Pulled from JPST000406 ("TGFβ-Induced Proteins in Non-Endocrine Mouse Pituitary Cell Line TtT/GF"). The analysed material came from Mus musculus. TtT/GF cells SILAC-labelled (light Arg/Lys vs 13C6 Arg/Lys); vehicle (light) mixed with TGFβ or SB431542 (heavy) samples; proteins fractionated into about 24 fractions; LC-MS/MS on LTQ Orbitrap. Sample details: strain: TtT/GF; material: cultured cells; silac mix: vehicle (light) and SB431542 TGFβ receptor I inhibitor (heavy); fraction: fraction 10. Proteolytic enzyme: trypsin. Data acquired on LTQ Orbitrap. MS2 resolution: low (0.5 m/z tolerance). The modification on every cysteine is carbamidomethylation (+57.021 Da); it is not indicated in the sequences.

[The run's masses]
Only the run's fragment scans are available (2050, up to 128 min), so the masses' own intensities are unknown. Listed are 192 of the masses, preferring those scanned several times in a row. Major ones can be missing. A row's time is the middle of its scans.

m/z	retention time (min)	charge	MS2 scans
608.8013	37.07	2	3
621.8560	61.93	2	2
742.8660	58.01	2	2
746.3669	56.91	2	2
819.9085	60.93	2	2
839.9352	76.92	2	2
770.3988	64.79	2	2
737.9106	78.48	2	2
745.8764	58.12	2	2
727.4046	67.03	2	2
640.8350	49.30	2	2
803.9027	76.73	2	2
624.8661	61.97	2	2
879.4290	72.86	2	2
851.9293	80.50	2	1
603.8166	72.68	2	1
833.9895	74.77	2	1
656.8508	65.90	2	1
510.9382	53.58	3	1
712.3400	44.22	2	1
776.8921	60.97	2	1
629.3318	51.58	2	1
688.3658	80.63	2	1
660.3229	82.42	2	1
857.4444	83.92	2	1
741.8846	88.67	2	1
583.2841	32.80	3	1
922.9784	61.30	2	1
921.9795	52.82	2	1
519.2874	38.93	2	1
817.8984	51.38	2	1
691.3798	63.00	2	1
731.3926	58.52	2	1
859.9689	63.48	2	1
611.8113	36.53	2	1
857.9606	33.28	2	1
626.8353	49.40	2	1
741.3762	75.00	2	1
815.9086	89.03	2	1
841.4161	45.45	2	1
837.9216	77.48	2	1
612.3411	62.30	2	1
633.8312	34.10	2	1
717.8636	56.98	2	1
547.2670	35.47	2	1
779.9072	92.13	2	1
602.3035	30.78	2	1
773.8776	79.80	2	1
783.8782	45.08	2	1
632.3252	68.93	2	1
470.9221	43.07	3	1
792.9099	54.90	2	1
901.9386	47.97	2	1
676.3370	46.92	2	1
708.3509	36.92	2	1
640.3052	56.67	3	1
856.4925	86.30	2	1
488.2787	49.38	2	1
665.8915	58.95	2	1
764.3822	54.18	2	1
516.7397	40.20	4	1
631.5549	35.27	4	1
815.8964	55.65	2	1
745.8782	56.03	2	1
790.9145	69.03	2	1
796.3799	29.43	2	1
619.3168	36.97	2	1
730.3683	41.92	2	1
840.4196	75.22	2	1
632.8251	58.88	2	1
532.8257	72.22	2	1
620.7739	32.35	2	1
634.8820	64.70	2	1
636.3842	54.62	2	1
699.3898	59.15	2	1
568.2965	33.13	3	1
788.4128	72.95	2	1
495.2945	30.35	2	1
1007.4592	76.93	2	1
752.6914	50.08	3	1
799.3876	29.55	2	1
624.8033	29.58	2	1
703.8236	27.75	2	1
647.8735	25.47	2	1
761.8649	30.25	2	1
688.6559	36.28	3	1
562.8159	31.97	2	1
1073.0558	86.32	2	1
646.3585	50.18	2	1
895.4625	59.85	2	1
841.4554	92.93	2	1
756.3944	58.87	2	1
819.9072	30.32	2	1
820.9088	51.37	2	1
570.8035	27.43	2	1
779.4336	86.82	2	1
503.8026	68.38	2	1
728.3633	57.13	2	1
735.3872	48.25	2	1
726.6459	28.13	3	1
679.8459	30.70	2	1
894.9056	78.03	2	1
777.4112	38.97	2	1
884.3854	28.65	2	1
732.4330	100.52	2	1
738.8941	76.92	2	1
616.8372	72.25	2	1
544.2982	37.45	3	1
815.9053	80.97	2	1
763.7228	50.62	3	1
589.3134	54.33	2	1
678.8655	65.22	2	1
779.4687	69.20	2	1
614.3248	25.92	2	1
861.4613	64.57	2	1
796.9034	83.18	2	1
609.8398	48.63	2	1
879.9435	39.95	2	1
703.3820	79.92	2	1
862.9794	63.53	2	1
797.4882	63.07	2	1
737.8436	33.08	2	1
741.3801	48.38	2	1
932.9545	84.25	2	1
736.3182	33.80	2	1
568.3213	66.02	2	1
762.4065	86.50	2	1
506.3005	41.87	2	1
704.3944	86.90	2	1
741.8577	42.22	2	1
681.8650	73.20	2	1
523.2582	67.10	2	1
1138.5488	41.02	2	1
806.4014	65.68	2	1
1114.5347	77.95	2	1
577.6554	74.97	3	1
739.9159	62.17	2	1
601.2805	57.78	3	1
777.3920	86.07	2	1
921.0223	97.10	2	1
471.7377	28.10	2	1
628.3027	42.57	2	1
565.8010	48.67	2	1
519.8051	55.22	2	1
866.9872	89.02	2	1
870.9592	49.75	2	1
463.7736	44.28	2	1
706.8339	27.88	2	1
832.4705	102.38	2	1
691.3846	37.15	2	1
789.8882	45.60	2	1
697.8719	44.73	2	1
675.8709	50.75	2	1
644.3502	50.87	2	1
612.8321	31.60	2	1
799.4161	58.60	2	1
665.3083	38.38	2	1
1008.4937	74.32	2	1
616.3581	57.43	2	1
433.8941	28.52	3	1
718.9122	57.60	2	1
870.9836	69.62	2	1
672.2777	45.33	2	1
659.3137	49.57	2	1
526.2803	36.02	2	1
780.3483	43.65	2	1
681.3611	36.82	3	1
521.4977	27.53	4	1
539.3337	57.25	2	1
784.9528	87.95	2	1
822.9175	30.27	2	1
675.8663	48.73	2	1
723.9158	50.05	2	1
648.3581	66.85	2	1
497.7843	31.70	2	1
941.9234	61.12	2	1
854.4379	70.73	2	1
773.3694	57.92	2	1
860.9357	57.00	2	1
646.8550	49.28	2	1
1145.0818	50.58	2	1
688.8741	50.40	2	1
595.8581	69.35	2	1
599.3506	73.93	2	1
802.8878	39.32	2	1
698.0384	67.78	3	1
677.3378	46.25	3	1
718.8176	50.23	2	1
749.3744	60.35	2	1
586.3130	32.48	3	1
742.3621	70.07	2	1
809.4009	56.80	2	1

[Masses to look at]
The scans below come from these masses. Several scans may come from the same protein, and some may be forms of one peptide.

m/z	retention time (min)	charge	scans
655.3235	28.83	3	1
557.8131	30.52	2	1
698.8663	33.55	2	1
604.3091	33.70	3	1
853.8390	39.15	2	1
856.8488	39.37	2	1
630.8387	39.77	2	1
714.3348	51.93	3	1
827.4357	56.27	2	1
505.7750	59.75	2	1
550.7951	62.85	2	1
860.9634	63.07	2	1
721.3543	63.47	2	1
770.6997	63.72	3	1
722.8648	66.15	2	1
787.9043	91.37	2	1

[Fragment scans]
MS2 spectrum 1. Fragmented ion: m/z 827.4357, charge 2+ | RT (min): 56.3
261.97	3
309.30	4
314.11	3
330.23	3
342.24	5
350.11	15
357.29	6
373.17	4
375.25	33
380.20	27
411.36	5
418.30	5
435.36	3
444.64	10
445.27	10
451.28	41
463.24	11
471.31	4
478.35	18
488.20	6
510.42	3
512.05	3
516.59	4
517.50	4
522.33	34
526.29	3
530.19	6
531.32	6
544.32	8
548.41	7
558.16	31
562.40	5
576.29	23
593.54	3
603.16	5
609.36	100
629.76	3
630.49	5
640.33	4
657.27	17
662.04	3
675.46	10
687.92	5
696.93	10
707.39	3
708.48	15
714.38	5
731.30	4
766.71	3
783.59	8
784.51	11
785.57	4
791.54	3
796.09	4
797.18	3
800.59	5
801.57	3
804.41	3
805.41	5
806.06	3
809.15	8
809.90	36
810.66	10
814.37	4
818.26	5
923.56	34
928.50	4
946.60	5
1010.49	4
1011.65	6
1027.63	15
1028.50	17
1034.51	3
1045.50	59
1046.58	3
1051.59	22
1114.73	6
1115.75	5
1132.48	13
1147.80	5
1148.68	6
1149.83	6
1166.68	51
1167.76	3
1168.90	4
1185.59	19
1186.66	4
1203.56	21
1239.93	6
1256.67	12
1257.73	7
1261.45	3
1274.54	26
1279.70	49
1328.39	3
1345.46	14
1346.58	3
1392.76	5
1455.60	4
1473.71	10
Match: TCIIPEAFLVFTSR, 99%
Protein: Low-density lipoprotein receptor-related protein 5 (Lrp5, Q91VN0)
Matched peaks: y4 = 510.42 | y5 = 609.36 | y10 = 1166.68 | y11 = 1279.70 | y11^2 = 640.33 | y12^2 = 696.93 | b3 = 375.25 | b4 = 488.20 | b6 = 714.38 | b9 = 1045.50 | y8-NH3 = 923.56 | y9-H2O = 1051.59 | y10-H2O = 1148.68 | b3-H2O = 357.29 | b9-H2O = 1027.63 | b9-NH3 = 1028.50 | b9 iso1 = 1046.58 | y10 iso1 = 1167.76

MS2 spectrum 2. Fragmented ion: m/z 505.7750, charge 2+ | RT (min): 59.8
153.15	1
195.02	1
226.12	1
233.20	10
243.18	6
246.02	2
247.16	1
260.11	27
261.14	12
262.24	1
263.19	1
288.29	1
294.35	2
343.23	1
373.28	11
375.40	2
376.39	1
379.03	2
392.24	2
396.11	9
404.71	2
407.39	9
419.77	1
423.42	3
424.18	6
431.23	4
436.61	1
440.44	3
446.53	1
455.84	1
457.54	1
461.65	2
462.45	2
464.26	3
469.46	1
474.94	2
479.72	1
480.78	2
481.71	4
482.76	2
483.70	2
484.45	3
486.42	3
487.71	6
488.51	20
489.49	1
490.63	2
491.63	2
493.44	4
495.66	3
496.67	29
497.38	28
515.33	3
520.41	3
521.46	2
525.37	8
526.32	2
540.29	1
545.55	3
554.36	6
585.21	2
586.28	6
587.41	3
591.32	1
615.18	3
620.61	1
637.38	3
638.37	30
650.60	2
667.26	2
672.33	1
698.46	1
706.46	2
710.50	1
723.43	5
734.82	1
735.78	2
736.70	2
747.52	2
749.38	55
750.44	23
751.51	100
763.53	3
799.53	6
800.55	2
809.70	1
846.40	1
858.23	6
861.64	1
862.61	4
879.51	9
Match: MQILEGWK[Label:13C(6)], 99%
Protein: NAD(P)H dehydrogenase [quinone] 1 (Nqo1, Q64669)
Matched peaks: y3 = 396.11 | y4 = 525.37 | y5 = 638.37 | y6 = 751.51 | y7 = 879.51 | y7^2 = 440.44 | b2 = 260.11 | b3 = 373.28 | b4 = 486.42 | b5 = 615.18 | b2-NH3 = 243.18 | precursor-H2O^2 = 496.67 | y4 iso1 = 526.32

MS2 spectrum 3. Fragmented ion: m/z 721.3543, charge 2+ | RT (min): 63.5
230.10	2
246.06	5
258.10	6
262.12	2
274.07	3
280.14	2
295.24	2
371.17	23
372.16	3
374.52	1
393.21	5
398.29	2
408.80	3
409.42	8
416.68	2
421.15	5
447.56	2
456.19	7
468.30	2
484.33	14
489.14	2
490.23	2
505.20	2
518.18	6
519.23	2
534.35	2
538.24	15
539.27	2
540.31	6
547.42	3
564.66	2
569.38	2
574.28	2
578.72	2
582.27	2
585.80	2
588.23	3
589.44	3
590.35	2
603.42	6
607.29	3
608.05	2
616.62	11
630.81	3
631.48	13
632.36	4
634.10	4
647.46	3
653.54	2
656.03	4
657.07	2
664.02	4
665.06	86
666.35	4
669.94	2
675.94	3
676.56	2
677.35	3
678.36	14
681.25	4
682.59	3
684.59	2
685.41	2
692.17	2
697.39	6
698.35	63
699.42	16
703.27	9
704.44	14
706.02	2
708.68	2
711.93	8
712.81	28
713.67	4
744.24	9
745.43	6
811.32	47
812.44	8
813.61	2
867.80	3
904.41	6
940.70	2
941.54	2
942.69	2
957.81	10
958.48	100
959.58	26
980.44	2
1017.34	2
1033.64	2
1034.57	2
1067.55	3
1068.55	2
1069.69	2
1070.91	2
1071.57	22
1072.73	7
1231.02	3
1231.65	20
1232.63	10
Match: LPCIFICENNR[Label:13C(6)], 99%
Protein: Pyruvate dehydrogenase E1 component subunit alpha, somatic form, mitochondrial (Pdha1, P35486)
Matched peaks: y2 = 295.24 | y3 = 409.42 | y4 = 538.24 | y5 = 698.35 | y6 = 811.32 | y7 = 958.48 | y8 = 1071.57 | y9 = 1231.65 | y9^2 = 616.62 | y10^2 = 665.06 | b3 = 371.17 | b4 = 484.33 | b5 = 631.48 | b6 = 744.24 | b7 = 904.41 | b8 = 1033.64 | y5-NH3 = 681.25 | y7-NH3 = 941.54 | b3 iso1 = 372.16 | y4 iso1 = 539.27 | b5 iso1 = 632.36 | y5 iso1 = 699.42 | b6 iso1 = 745.43 | y6 iso1 = 812.44 | y7 iso1 = 959.58 | b8 iso1 = 1034.57 | y8 iso1 = 1072.73 | y9 iso1 = 1232.63

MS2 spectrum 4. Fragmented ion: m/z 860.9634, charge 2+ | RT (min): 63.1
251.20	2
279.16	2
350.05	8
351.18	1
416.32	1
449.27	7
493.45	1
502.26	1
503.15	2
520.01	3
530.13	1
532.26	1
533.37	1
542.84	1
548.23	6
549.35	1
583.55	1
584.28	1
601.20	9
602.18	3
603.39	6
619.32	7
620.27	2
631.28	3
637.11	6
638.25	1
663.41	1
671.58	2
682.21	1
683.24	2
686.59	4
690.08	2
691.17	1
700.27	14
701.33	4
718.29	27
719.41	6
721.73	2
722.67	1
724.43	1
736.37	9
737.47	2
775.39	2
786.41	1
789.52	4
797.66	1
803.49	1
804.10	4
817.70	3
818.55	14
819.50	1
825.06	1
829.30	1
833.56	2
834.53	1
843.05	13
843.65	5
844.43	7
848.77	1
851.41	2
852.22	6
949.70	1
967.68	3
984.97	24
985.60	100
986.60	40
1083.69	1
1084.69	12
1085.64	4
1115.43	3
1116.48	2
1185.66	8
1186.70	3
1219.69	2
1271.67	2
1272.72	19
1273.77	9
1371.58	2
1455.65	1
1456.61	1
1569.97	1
Match: DYAVSTVPVADSLHLK[Label:13C(6)], 99%
Protein: N(G),N(G)-dimethylarginine dimethylaminohydrolase 1 (Ddah1, Q9CWS0)
Matched peaks: y5 = 603.39 | y7 = 789.52 | y9 = 985.60 | y10 = 1084.69 | y11 = 1185.66 | y12 = 1272.72 | y13^2 = 686.59 | b2 = 279.16 | b3 = 350.05 | b4 = 449.27 | b7 = 736.37 | y6-H2O = 700.27 | y9-H2O = 967.68 | b6-H2O = 619.32 | b7-H2O = 718.29 | a2 = 251.20 | b3 iso1 = 351.18 | b7-H2O iso1 = 719.41 | b7 iso1 = 737.47 | y9 iso1 = 986.60 | y10 iso1 = 1085.64 | y11 iso1 = 1186.70 | y12 iso1 = 1273.77

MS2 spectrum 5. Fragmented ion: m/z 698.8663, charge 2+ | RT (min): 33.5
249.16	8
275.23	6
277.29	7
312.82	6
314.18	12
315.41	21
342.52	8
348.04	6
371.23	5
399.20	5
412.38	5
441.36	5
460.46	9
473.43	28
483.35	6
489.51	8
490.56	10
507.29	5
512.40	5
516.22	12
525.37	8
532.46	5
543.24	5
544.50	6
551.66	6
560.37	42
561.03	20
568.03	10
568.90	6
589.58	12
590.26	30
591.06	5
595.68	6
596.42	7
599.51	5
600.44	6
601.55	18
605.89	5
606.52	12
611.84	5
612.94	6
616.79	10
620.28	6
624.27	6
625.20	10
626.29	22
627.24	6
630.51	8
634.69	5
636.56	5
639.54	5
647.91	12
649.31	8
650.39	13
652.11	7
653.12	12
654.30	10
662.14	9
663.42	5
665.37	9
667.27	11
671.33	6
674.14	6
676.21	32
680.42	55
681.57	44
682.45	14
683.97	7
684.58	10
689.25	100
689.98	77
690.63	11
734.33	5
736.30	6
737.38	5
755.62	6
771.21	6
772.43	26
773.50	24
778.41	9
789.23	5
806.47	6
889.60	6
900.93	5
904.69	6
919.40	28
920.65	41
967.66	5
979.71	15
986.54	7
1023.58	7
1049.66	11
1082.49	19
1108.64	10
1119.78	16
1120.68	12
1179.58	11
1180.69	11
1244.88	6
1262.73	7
Match: YLAEFATGNDR[Label:13C(6)]K[Label:13C(6)], 99%
Protein: 14-3-3 protein epsilon (Ywhae, P62259)
Matched peaks: y2 = 315.41 | y4 = 544.50 | y5 = 601.55 | y7 = 773.50 | y8 = 920.65 | y9 = 1049.66 | y9^2 = 525.37 | y10 = 1120.68 | y10^2 = 561.03 | b2 = 277.29 | b9 = 967.66 | b10 = 1082.49 | y3-H2O = 412.38 | y7-H2O = 755.62 | b7-H2O = 778.41 | a5 = 596.42 | precursor-H2O^2 = 689.98

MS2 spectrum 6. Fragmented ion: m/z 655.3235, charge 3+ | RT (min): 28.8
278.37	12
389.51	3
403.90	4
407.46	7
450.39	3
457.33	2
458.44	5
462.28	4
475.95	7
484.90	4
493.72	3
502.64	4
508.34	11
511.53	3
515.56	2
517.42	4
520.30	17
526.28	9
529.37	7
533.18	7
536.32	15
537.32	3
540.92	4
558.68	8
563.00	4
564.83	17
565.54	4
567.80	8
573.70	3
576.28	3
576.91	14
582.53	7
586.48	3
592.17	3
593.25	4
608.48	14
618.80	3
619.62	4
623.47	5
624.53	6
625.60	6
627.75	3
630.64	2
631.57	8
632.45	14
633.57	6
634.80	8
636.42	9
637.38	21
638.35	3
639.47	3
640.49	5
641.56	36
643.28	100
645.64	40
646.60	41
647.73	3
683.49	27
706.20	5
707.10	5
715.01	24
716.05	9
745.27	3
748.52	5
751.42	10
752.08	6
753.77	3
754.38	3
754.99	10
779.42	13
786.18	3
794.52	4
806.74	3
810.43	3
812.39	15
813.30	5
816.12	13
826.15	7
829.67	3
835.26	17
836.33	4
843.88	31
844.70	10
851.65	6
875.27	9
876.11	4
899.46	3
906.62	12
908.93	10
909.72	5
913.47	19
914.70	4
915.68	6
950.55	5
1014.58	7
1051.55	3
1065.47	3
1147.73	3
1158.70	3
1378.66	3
Match: K[Label:13C(6)]VSHQGYGSTTEFEEPR[Label:13C(6)], 99%
Protein: Alpha-2-macroglobulin receptor-associated protein (Lrpap1, P55302)
Matched peaks: y2 = 278.37 | y4 = 536.32 | y5 = 683.49 | y6 = 812.39 | y7 = 913.47 | y8 = 1014.58 | y10 = 1158.70 | y12 = 1378.66 | y16^2 = 915.68 | b4 = 458.44 | b5 = 586.48 | b6 = 643.28 | b9 = 950.55 | b9^2 = 475.95 | b10 = 1051.55 | b10^2 = 526.28 | b11^2 = 576.91 | b12^2 = 641.56 | b13^2 = 715.01 | b14^2 = 779.42 | b14^3 = 520.30 | b15^2 = 843.88 | y16-H2O^2 = 906.62 | b11-H2O^2 = 567.80 | b12-H2O^2 = 632.45 | y4 iso1 = 537.32 | y6 iso1 = 813.30

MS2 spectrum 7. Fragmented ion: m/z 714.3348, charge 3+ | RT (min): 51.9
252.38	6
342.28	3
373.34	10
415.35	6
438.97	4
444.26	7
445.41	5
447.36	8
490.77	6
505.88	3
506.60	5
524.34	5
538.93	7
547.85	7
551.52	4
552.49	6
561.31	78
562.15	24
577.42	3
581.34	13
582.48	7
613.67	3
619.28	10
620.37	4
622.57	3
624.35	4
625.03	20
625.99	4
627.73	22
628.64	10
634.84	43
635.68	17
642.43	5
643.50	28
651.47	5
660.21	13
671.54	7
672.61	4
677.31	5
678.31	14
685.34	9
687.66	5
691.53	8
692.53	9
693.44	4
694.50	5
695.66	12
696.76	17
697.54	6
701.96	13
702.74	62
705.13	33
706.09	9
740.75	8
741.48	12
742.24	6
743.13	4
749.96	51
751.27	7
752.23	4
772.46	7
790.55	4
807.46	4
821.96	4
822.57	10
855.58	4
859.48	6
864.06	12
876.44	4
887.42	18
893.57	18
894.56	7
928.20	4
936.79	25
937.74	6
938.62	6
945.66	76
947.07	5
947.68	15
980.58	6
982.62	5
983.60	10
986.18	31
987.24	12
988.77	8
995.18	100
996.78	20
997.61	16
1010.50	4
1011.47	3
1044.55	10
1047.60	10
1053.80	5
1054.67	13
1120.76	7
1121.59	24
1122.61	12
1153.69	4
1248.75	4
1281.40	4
Match: QAHLCVLASNCDEPMYVK[Label:13C(6)], 99%
Protein: Small ribosomal subunit protein eS12 (Rps12, P63323)
Matched peaks: y2 = 252.38 | y3 = 415.35 | y5 = 643.50 | y6 = 772.46 | y7 = 887.42 | y8 = 1047.60 | y9^2 = 581.34 | y10 = 1248.75 | y10^2 = 625.03 | y11^2 = 660.21 | b7 = 822.57 | b8 = 893.57 | b9 = 980.58 | b10^2 = 547.85 | b11^2 = 627.73 | b12^2 = 685.34 | b13^2 = 749.96 | b15^2 = 864.06 | b16^2 = 945.66 | b17^2 = 995.18 | b17-H2O^2 = 986.18 | b8 iso1 = 894.56

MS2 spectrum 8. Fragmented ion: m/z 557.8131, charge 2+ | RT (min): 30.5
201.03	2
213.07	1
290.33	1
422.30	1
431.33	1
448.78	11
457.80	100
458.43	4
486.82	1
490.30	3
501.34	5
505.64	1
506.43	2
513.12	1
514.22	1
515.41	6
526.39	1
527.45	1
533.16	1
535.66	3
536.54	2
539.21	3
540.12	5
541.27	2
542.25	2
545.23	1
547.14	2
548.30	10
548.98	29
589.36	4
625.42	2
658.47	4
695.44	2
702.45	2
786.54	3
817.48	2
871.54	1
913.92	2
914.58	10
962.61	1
Match: LSPDIVAEHK[Label:13C(6)], 99%
Protein: NAD(P)H dehydrogenase [quinone] 1 (Nqo1, Q64669)
Matched peaks: y4 = 490.30 | y5 = 589.36 | y6 = 702.45 | y8 = 914.58 | y8^2 = 457.80 | y9^2 = 501.34 | b6 = 625.42 | y8-H2O^2 = 448.78 | precursor-H2O^2 = 548.98

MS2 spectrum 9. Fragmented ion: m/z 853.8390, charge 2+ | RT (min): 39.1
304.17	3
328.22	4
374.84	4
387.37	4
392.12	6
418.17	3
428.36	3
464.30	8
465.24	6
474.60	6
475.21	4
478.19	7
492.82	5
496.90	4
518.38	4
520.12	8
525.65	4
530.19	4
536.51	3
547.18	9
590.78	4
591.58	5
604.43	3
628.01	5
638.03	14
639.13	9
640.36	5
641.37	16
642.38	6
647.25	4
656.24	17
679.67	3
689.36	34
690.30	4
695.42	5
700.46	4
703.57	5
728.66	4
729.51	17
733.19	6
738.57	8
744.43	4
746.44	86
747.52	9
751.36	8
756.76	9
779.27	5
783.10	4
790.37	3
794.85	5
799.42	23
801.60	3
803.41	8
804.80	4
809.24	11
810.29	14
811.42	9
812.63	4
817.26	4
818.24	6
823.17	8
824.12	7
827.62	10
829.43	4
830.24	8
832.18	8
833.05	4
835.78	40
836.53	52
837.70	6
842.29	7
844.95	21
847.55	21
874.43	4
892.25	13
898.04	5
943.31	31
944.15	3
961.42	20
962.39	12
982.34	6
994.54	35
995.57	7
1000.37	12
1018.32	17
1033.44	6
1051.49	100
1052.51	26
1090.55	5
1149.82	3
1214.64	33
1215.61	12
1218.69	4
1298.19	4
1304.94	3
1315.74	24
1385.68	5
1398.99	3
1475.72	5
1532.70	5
Match: CACTYGFTGPQCER, 99%
Protein: Fibrillin-1 (Fbn1, Q61554)
Matched peaks: y2 = 304.17 | y3 = 464.30 | y5 = 689.36 | y6 = 746.44 | y7 = 847.55 | y8 = 994.54 | y9 = 1051.49 | y10 = 1214.64 | y11 = 1315.74 | y12 = 1475.72 | b3 = 392.12 | b5 = 656.24 | b8 = 961.42 | b9 = 1018.32 | b13 = 1532.70 | y7-H2O = 829.43 | y9-H2O = 1033.44 | b4-H2O = 475.21 | b6-H2O = 695.42 | b7-H2O = 842.29 | b9-H2O = 1000.37 | b12-H2O = 1385.68 | y12-H2O^2 or y6-NH3 = 729.51 | precursor-H2O^2 = 844.95 | y5 iso1 = 690.30 | y6 iso1 = 747.52 | b8 iso1 = 962.39 | y8 iso1 = 995.57 | y9 iso1 = 1052.51 | y10 iso1 = 1215.61

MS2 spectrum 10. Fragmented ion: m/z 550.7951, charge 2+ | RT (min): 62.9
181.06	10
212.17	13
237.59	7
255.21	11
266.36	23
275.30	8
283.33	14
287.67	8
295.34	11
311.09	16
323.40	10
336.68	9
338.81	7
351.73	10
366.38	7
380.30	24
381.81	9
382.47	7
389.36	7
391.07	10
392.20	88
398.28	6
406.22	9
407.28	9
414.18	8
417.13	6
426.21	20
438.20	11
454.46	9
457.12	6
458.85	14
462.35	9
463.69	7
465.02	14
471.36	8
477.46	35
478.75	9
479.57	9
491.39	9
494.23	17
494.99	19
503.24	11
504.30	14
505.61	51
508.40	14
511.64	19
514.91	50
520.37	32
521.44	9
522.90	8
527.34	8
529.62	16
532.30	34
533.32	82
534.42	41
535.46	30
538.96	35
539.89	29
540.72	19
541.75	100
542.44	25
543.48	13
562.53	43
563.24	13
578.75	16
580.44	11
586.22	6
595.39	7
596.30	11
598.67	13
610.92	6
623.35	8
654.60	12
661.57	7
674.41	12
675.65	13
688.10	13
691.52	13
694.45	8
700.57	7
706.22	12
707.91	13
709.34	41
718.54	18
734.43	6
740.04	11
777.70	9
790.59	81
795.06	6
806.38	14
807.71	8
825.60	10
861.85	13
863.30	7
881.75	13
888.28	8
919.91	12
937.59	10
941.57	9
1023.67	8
Match: YFDLGLPNR[Label:13C(6)], 99%
Protein: Isocitrate dehydrogenase [NADP], mitochondrial (Idh2, P54071)
Matched peaks: y1 = 181.06 | y2 = 295.34 | y3 = 392.20 | y4 = 505.61 | y5 = 562.53 | y7 = 790.59 | y8 = 937.59 | b2 = 311.09 | b3 = 426.21 | b5 = 596.30 | b6 = 709.34 | b7 = 806.38 | a3 = 398.28 | precursor-H2O^2 = 541.75

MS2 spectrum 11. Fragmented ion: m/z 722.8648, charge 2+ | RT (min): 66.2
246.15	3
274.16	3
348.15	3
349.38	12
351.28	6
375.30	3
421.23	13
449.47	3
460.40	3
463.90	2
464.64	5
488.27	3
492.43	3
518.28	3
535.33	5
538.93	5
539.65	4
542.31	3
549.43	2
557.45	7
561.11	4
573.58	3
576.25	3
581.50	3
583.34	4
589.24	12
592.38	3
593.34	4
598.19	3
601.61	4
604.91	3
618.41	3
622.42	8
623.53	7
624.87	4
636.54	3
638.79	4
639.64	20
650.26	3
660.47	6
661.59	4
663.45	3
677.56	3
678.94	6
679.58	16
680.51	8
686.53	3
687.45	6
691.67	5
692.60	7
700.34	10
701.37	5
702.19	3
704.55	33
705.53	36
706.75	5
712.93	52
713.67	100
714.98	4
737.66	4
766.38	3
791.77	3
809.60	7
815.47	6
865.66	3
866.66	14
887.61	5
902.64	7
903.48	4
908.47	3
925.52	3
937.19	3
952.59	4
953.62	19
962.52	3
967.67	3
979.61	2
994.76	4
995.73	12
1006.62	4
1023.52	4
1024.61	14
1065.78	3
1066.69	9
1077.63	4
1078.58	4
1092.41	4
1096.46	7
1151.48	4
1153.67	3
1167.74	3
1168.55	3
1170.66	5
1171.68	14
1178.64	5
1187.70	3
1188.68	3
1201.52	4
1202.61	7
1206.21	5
Match: CLFASGSPFEPVK[Label:13C(6)], 99%
Protein: NAD-dependent malic enzyme, mitochondrial (Me2, Q99KE1)
Matched peaks: y3 = 349.38 | y7 = 809.60 | y8 = 866.66 | y9 = 953.62 | y10 = 1024.61 | y11 = 1171.68 | b2 = 274.16 | b3 = 421.23 | y4-H2O = 460.40 | y10-H2O = 1006.62 | y11-H2O = 1153.67 | b6-H2O = 618.41 | b10-H2O = 1078.58 | a2 = 246.15 | y6-NH3 or b7-H2O = 705.53 | precursor-H2O^2 = 713.67

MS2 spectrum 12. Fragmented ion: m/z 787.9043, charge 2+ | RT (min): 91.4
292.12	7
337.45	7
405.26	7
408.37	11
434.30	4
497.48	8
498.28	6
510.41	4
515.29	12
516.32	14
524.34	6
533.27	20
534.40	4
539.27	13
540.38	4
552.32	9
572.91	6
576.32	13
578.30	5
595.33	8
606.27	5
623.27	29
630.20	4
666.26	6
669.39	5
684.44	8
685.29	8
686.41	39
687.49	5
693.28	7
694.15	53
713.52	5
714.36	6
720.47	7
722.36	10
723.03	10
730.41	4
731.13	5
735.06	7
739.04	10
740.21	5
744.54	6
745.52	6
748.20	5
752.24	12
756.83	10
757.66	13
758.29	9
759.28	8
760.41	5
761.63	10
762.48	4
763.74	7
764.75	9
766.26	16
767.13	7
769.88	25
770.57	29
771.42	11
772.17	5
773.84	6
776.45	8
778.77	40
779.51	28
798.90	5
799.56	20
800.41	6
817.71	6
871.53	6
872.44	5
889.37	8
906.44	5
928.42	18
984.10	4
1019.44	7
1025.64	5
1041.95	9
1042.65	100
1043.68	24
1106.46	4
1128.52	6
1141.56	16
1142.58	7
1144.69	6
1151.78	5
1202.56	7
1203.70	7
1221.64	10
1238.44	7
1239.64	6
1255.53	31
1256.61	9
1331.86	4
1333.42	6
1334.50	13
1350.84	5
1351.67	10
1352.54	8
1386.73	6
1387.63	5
Match: TSMNVNEIFMAIAK[Label:13C(6)], 99%
Protein: Ras-related protein Rab-5A (Rab5a, Q9CQD1)
Matched peaks: y3 = 337.45 | y4 = 408.37 | y5 = 539.27 | y6 = 686.41 | y7 = 799.56 | y8 = 928.42 | y9 = 1042.65 | y10 = 1141.56 | y11 = 1255.53 | y12 = 1386.73 | y12^2 = 694.15 | b4 = 434.30 | b5 = 533.27 | b7 = 776.45 | b8 = 889.37 | b11 = 1238.44 | b12 = 1351.67 | y6-NH3 = 669.39 | y9-NH3 = 1025.64 | b5-H2O = 515.29 | b5-NH3 = 516.32 | b6-NH3 = 630.20 | b7-H2O = 758.29 | b8-H2O = 871.53 | b9-NH3 = 1019.44 | b11-NH3 = 1221.64 | b12-NH3 = 1334.50 | a3 = 292.12 | precursor-H2O^2 = 778.77 | b5 iso1 = 534.40 | y5 iso1 = 540.38 | y6 iso1 = 687.49 | y7 iso1 = 800.41 | y9 iso1 = 1043.68 | y10 iso1 = 1142.58 | b11 iso1 = 1239.64 | y11 iso1 = 1256.61 | b12 iso1 = 1352.54 | y12 iso1 = 1387.63

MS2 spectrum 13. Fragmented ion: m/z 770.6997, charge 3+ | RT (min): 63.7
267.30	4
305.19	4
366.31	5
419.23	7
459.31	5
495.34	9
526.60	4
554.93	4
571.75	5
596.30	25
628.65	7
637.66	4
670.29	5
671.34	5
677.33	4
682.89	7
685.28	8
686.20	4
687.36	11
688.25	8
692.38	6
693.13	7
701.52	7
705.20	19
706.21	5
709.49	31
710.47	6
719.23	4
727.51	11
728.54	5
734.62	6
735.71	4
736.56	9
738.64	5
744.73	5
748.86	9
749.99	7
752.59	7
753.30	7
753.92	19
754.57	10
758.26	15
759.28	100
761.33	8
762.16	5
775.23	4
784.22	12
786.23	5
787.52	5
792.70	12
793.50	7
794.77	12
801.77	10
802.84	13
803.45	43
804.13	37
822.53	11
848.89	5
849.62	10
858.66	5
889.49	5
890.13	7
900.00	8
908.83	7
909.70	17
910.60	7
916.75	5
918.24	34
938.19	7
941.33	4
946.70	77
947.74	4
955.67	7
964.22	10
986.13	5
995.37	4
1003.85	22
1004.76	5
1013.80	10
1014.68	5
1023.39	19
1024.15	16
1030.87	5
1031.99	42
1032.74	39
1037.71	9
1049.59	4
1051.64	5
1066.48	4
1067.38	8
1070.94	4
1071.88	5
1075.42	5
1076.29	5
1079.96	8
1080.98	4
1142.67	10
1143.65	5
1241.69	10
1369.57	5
Match: CSGNGGGDVHQGFQSLLTEVNK[Label:13C(6)], 99%
Protein: Serpin B6 (Serpinb6, Q60854)
Matched peaks: y3 = 366.31 | y4 = 495.34 | y5 = 596.30 | y6 = 709.49 | y7 = 822.53 | y9 = 1037.71 | y11 = 1241.69 | y12^2 = 685.28 | y13^2 = 753.92 | y14^2 = 803.45 | y16^2 = 889.49 | y17^2 = 918.24 | y18^2 = 946.70 | y19^2 = 1003.85 | y20^2 = 1031.99 | b3 = 305.19 | b4 = 419.23 | b8 = 705.20 | b10 = 941.33 | b16^2 = 801.77 | b21^2 = 1079.96 | b8 iso1 = 706.21 | y6 iso1 = 710.47

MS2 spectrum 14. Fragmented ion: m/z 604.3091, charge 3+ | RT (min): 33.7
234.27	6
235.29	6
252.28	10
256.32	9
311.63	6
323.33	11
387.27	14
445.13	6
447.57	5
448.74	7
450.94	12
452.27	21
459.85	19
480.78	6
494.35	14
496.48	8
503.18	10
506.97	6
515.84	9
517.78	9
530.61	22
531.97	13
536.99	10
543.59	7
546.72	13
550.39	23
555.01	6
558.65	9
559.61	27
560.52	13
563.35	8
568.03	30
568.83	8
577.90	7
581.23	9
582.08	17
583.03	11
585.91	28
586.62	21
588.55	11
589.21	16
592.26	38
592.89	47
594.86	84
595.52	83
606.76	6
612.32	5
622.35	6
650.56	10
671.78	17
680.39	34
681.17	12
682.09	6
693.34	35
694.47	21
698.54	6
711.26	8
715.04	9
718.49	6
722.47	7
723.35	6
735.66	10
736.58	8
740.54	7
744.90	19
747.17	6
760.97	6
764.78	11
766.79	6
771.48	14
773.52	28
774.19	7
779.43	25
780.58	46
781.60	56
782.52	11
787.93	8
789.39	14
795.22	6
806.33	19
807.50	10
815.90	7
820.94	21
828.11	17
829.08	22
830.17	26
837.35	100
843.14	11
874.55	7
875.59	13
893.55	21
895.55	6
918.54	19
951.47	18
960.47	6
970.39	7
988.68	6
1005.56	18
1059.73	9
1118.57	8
Match: HNNQQALSHSIEEGLK[Label:13C(6)], 99%
Protein: E3 ubiquitin-protein ligase RING2 (Rnf2, Q9CQJ4)
Matched peaks: y3 = 323.33 | y4 = 452.27 | y5 = 581.23 | y6 = 694.47 | y7 = 781.60 | y8 = 918.54 | y8^2 = 459.85 | y9 = 1005.56 | y10 = 1118.57 | y11^2 = 595.52 | y14^2 = 780.58 | y15^2 = 837.35 | b2 = 252.28 | b5 = 622.35 | b6 = 693.34 | b8 = 893.55 | b9^2 = 515.84 | b12^2 = 680.39 | b13^2 = 744.90 | b14^2 = 773.52 | b15^2 = 830.17 | y5-H2O = 563.35 | b7-NH3 = 789.39 | b15-H2O^2 = 820.94 | b4 or y9-H2O^2 = 494.35 | y7 iso1 = 782.52

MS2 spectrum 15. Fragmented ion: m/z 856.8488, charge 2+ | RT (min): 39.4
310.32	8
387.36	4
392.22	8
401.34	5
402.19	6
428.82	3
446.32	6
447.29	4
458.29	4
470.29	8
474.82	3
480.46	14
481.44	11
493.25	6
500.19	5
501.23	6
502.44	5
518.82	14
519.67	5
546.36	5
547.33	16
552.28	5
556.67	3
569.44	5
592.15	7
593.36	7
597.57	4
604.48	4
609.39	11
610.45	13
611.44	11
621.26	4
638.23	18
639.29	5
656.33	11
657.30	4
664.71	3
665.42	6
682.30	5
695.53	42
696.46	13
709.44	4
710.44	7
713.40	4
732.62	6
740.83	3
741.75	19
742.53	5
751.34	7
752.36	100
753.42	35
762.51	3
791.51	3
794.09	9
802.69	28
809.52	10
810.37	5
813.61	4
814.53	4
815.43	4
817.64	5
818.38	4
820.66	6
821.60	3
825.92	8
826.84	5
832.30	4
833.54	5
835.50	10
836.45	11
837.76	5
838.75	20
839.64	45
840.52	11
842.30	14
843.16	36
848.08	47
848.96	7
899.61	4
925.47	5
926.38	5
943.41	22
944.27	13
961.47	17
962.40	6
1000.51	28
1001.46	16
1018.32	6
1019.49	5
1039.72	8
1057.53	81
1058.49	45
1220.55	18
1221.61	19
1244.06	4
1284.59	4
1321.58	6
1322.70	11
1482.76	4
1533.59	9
Compared with scan 9, the neutral mass is about 6.02 Da heavier. Recurring here: that scan's b3, b5, b8 and b9. Moved by the same mass: that scan's y2 to 310.32, y3 to 470.29, y5 to 695.53, y6 to 752.36, y8 to 1000.51.
Match: CACTYGFTGPQCER[Label:13C(6)], 99%
Protein: Fibrillin-1 (Fbn1, Q61554)
Matched peaks: y2 = 310.32 | y3 = 470.29 | y5 = 695.53 | y6 = 752.36 | y8 = 1000.51 | y9 = 1057.53 | y10 = 1220.55 | y11 = 1321.58 | b3 = 392.22 | b4 = 493.25 | b5 = 656.33 | b6 = 713.40 | b8 = 961.47 | b9 = 1018.32 | y7-H2O = 835.50 | y7-NH3 = 836.45 | b5-H2O = 638.23 | b7-H2O = 842.30 | b8-H2O = 943.41 | precursor-H2O^2 = 848.08 | b5-H2O iso1 = 639.29 | b5 iso1 = 657.30 | y5 iso1 = 696.46 | y6 iso1 = 753.42 | b8-H2O iso1 = 944.27 | b8 iso1 = 962.40 | y8 iso1 = 1001.46 | y9 iso1 = 1058.49

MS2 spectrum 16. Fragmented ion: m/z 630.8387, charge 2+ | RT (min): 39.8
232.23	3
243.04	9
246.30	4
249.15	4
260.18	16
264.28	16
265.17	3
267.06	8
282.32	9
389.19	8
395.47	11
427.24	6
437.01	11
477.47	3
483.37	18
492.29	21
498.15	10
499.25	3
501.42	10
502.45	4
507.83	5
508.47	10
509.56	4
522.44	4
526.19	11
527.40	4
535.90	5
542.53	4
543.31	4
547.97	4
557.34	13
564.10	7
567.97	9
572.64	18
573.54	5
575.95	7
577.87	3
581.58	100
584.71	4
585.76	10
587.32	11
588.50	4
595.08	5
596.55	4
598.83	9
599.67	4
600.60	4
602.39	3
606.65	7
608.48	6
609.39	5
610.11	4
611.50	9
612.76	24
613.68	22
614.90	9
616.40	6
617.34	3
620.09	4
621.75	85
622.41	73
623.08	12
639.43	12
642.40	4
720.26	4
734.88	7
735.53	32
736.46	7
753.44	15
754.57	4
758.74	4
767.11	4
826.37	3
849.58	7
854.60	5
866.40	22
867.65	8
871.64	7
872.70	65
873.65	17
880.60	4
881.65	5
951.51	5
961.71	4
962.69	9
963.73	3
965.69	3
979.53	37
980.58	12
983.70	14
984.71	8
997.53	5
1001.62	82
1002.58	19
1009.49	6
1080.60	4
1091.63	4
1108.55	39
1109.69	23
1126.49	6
Match: VCEHLNLLEK[Label:13C(6)], 99%
Protein: Band 4.1-like protein 1 (Epb41l1, Q9Z2H5) (or a close relative)
Matched peaks: y2 = 282.32 | y4 = 508.47 | y5 = 622.41 | y6 = 735.53 | y7 = 872.70 | y7^2 = 437.01 | y8 = 1001.62 | y8^2 = 501.42 | y9^2 = 581.58 | b2 = 260.18 | b3 = 389.19 | b4 = 526.19 | b5 = 639.43 | b6 = 753.44 | b7 = 866.40 | b8 = 979.53 | b9 = 1108.55 | y2-H2O = 264.28 | y7-H2O = 854.60 | b9-NH3 = 1091.63 | a2 = 232.23 | a9 = 1080.60 | precursor-H2O^2 = 621.75 | y4 iso1 = 509.56 | b6 iso1 = 754.57 | y7 iso1 = 873.65 | b8 iso1 = 980.58 | y8 iso1 = 1002.58 | b9 iso1 = 1109.69

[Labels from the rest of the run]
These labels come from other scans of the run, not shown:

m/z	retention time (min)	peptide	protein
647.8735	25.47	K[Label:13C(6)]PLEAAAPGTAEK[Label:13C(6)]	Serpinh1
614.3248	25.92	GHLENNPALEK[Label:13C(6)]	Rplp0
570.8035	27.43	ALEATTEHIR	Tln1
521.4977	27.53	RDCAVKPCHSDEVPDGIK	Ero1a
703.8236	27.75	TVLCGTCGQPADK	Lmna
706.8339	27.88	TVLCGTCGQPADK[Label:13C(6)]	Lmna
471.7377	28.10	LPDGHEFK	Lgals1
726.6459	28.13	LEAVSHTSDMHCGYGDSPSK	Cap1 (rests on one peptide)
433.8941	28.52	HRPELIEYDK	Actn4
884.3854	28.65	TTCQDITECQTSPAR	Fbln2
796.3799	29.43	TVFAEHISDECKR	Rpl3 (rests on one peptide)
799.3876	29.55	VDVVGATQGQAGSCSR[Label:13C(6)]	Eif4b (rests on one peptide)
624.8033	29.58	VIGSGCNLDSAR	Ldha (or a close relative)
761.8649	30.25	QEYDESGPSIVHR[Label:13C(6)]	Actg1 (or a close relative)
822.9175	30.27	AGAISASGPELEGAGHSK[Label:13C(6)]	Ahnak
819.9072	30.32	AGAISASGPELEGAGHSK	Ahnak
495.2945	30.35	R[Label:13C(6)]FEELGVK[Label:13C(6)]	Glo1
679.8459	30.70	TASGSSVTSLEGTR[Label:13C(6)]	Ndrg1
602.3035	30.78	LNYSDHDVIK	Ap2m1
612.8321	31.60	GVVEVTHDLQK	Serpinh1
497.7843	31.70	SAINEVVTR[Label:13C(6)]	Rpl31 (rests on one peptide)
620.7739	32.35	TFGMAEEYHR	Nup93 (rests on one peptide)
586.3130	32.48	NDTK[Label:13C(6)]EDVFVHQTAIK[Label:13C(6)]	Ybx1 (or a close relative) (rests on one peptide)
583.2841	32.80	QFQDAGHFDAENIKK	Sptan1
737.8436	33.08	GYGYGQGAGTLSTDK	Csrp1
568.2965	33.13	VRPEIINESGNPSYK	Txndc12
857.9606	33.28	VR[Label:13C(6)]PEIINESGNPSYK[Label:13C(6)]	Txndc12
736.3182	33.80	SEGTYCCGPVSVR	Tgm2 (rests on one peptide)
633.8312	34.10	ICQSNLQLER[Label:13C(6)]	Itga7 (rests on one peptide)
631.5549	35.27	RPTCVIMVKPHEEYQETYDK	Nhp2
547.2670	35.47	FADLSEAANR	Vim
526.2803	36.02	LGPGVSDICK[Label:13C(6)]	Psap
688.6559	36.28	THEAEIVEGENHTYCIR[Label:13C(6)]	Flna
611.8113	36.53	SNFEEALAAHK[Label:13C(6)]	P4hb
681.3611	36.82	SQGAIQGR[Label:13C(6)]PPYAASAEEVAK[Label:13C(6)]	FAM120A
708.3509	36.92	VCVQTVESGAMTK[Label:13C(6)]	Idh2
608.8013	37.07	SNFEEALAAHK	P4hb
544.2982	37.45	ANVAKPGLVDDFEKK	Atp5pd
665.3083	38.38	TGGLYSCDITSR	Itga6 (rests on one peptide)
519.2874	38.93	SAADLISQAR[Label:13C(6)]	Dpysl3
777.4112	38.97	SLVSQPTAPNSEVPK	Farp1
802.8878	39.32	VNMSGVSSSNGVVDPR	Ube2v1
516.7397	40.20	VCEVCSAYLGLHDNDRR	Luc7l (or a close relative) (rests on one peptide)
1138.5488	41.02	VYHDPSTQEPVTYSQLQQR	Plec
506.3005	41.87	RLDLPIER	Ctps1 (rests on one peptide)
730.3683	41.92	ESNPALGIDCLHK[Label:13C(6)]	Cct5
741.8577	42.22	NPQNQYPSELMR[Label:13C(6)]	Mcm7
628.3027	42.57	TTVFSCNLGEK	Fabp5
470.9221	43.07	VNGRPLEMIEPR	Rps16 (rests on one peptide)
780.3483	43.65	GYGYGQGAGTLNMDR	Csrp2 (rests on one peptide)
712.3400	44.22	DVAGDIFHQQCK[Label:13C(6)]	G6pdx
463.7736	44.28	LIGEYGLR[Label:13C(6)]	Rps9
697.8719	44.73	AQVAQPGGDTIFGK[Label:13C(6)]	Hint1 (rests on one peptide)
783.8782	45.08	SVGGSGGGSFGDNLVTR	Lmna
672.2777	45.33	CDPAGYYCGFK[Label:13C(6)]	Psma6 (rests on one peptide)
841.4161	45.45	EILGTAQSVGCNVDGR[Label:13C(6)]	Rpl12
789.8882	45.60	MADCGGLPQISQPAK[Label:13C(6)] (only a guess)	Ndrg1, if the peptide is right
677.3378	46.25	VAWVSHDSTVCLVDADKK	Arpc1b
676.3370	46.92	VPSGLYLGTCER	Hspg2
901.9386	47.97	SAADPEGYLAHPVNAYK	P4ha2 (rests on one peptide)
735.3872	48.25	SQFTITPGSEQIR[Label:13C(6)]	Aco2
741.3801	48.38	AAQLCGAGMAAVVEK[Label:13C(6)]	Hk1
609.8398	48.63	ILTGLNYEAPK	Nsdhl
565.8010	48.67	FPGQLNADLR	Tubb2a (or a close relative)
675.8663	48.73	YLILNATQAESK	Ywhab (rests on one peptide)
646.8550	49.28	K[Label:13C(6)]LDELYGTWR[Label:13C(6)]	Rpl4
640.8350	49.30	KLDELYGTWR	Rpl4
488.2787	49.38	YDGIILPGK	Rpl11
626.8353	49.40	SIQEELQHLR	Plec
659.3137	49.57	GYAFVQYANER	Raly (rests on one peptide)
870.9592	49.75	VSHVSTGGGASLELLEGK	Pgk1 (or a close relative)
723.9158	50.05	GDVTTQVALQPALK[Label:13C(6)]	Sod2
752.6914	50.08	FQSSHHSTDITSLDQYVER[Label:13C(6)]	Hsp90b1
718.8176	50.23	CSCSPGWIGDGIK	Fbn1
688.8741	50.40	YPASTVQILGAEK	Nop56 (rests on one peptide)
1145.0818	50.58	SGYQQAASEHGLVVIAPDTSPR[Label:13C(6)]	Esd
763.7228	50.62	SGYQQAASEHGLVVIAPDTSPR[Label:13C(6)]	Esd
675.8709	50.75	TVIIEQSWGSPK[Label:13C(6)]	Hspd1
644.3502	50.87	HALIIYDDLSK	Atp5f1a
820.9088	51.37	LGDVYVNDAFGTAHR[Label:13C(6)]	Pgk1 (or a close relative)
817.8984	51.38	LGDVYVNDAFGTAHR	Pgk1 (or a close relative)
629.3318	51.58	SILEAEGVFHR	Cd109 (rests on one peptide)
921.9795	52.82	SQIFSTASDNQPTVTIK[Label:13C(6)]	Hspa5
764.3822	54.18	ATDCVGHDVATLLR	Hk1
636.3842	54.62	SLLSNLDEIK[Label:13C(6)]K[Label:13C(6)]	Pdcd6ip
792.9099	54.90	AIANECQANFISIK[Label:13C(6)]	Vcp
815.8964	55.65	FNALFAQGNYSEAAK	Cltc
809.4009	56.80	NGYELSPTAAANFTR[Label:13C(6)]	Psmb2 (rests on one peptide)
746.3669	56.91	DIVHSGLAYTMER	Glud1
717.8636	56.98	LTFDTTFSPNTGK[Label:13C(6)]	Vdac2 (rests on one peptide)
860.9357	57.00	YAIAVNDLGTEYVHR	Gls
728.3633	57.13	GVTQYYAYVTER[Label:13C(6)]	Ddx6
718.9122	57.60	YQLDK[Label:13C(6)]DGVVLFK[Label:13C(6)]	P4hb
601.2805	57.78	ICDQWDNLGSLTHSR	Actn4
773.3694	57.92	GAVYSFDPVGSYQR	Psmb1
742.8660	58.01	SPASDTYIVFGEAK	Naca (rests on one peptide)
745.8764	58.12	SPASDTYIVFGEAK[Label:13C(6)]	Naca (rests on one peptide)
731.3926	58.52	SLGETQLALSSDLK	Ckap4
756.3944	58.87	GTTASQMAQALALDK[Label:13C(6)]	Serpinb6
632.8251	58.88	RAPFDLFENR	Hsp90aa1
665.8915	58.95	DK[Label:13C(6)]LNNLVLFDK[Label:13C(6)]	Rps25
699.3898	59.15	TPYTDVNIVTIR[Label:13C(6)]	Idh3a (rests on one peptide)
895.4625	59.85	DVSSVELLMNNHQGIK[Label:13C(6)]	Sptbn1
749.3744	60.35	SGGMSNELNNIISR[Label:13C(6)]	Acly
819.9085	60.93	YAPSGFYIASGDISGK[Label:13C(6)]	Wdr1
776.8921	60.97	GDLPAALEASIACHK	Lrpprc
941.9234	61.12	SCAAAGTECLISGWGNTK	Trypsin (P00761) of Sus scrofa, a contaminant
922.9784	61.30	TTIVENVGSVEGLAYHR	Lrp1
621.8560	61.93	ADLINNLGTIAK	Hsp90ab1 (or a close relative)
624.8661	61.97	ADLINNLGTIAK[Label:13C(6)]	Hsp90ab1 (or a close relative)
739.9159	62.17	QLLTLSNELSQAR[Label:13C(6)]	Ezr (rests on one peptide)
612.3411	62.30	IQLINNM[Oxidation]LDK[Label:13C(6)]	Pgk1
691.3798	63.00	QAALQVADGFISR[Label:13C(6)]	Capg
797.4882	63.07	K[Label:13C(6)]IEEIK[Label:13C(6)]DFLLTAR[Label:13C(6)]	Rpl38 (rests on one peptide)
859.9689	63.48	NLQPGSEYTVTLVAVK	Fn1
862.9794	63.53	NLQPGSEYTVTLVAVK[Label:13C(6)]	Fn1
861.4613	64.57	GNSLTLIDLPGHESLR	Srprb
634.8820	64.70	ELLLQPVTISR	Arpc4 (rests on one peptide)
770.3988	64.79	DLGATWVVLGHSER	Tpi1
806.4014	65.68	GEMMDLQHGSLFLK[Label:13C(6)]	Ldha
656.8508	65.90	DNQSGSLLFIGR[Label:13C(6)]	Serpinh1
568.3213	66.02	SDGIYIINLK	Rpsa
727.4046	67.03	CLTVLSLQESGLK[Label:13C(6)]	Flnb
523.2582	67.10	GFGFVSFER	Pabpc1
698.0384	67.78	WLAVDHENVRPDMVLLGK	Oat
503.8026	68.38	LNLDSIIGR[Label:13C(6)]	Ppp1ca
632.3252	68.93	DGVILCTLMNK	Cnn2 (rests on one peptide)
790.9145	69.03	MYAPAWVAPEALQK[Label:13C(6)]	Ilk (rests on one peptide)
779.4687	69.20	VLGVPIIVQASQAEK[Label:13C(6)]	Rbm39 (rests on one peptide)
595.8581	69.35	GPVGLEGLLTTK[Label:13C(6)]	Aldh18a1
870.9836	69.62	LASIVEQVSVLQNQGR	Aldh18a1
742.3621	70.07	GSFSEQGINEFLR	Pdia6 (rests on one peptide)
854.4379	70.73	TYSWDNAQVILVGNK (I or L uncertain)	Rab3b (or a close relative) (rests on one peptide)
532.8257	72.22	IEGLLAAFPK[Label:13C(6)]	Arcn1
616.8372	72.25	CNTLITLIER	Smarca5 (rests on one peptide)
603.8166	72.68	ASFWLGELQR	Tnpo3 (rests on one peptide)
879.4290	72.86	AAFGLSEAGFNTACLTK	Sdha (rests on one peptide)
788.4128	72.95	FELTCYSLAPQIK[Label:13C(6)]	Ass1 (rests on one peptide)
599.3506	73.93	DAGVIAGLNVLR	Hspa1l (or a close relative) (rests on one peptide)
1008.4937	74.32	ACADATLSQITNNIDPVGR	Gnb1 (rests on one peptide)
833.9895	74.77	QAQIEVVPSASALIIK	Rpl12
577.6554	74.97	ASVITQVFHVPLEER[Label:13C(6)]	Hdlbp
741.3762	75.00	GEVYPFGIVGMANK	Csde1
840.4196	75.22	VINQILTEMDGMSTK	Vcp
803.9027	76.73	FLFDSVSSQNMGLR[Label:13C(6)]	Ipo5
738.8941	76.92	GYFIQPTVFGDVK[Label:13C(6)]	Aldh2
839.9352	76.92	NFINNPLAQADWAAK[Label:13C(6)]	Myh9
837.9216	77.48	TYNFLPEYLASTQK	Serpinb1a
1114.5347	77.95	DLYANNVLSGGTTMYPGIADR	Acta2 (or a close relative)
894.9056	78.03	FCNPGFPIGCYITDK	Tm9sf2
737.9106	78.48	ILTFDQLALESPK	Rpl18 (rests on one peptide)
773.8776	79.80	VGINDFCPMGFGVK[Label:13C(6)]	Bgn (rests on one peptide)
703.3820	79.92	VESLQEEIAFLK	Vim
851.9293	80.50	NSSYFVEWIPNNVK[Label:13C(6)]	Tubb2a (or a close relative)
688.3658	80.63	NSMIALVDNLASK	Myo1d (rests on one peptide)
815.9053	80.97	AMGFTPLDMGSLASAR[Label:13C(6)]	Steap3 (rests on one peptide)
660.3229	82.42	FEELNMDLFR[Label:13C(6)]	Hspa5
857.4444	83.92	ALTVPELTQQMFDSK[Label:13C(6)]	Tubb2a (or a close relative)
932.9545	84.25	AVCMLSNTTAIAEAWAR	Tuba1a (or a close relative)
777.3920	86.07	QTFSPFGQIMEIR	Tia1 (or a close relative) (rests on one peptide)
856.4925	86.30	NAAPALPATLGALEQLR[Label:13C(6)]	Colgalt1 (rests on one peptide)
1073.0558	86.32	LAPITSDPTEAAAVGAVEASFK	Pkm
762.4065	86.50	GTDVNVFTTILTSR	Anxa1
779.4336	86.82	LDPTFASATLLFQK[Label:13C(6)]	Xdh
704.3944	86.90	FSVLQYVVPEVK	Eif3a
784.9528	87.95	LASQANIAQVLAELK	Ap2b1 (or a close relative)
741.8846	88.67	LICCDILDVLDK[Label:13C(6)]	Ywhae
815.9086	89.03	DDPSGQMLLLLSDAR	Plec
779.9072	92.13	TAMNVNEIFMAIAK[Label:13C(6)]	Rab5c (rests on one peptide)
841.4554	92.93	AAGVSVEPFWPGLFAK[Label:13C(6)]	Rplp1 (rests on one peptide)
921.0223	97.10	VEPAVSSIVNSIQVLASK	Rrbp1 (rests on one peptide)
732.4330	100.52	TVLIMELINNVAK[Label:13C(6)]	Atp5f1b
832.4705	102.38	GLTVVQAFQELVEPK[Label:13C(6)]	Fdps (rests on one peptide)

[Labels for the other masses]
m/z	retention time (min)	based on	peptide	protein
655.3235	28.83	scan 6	K[Label:13C(6)]VSHQGYGSTTEFEEPR[Label:13C(6)]	Lrpap1
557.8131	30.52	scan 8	LSPDIVAEHK[Label:13C(6)]	Nqo1
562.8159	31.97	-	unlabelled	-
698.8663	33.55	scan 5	YLAEFATGNDR[Label:13C(6)]K[Label:13C(6)]	Ywhae
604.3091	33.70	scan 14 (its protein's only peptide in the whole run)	HNNQQALSHSIEEGLK[Label:13C(6)]	Rnf2 (rests on one peptide)
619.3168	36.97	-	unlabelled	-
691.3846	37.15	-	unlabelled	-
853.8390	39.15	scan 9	CACTYGFTGPQCER	Fbn1
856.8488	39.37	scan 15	CACTYGFTGPQCER[Label:13C(6)]	Fbn1
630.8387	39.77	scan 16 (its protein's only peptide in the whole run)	VCEHLNLLEK[Label:13C(6)]	Epb41l1 (or a close relative) (rests on one peptide)
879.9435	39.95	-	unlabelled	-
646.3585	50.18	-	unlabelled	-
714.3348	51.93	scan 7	QAHLCVLASNCDEPMYVK[Label:13C(6)]	Rps12
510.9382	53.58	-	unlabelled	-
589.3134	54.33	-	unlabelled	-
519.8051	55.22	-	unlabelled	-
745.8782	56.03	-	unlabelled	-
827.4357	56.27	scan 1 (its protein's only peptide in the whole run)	TCIIPEAFLVFTSR	Lrp5 (rests on one peptide)
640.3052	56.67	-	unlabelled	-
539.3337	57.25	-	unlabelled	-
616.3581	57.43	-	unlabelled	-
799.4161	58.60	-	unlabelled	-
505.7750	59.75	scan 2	MQILEGWK[Label:13C(6)]	Nqo1
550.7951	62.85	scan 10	YFDLGLPNR[Label:13C(6)]	Idh2
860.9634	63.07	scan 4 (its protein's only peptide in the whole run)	DYAVSTVPVADSLHLK[Label:13C(6)]	Ddah1 (rests on one peptide)
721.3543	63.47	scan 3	LPCIFICENNR[Label:13C(6)]	Pdha1
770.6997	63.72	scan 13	CSGNGGGDVHQGFQSLLTEVNK[Label:13C(6)]	Serpinb6
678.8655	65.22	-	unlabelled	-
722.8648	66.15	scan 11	CLFASGSPFEPVK[Label:13C(6)]	Me2
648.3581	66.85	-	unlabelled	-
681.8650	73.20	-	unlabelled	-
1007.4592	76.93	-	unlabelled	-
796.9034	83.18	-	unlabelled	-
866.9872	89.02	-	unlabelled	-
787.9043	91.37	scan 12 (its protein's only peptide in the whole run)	TSMNVNEIFMAIAK[Label:13C(6)]	Rab5a (rests on one peptide)

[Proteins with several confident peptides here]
- Scans 2 and 8: 2 peptides of NAD(P)H dehydrogenase [quinone] 1 (Nqo1, Q64669). These scans cover residues 81-90 and 202-209 of its 274 residues.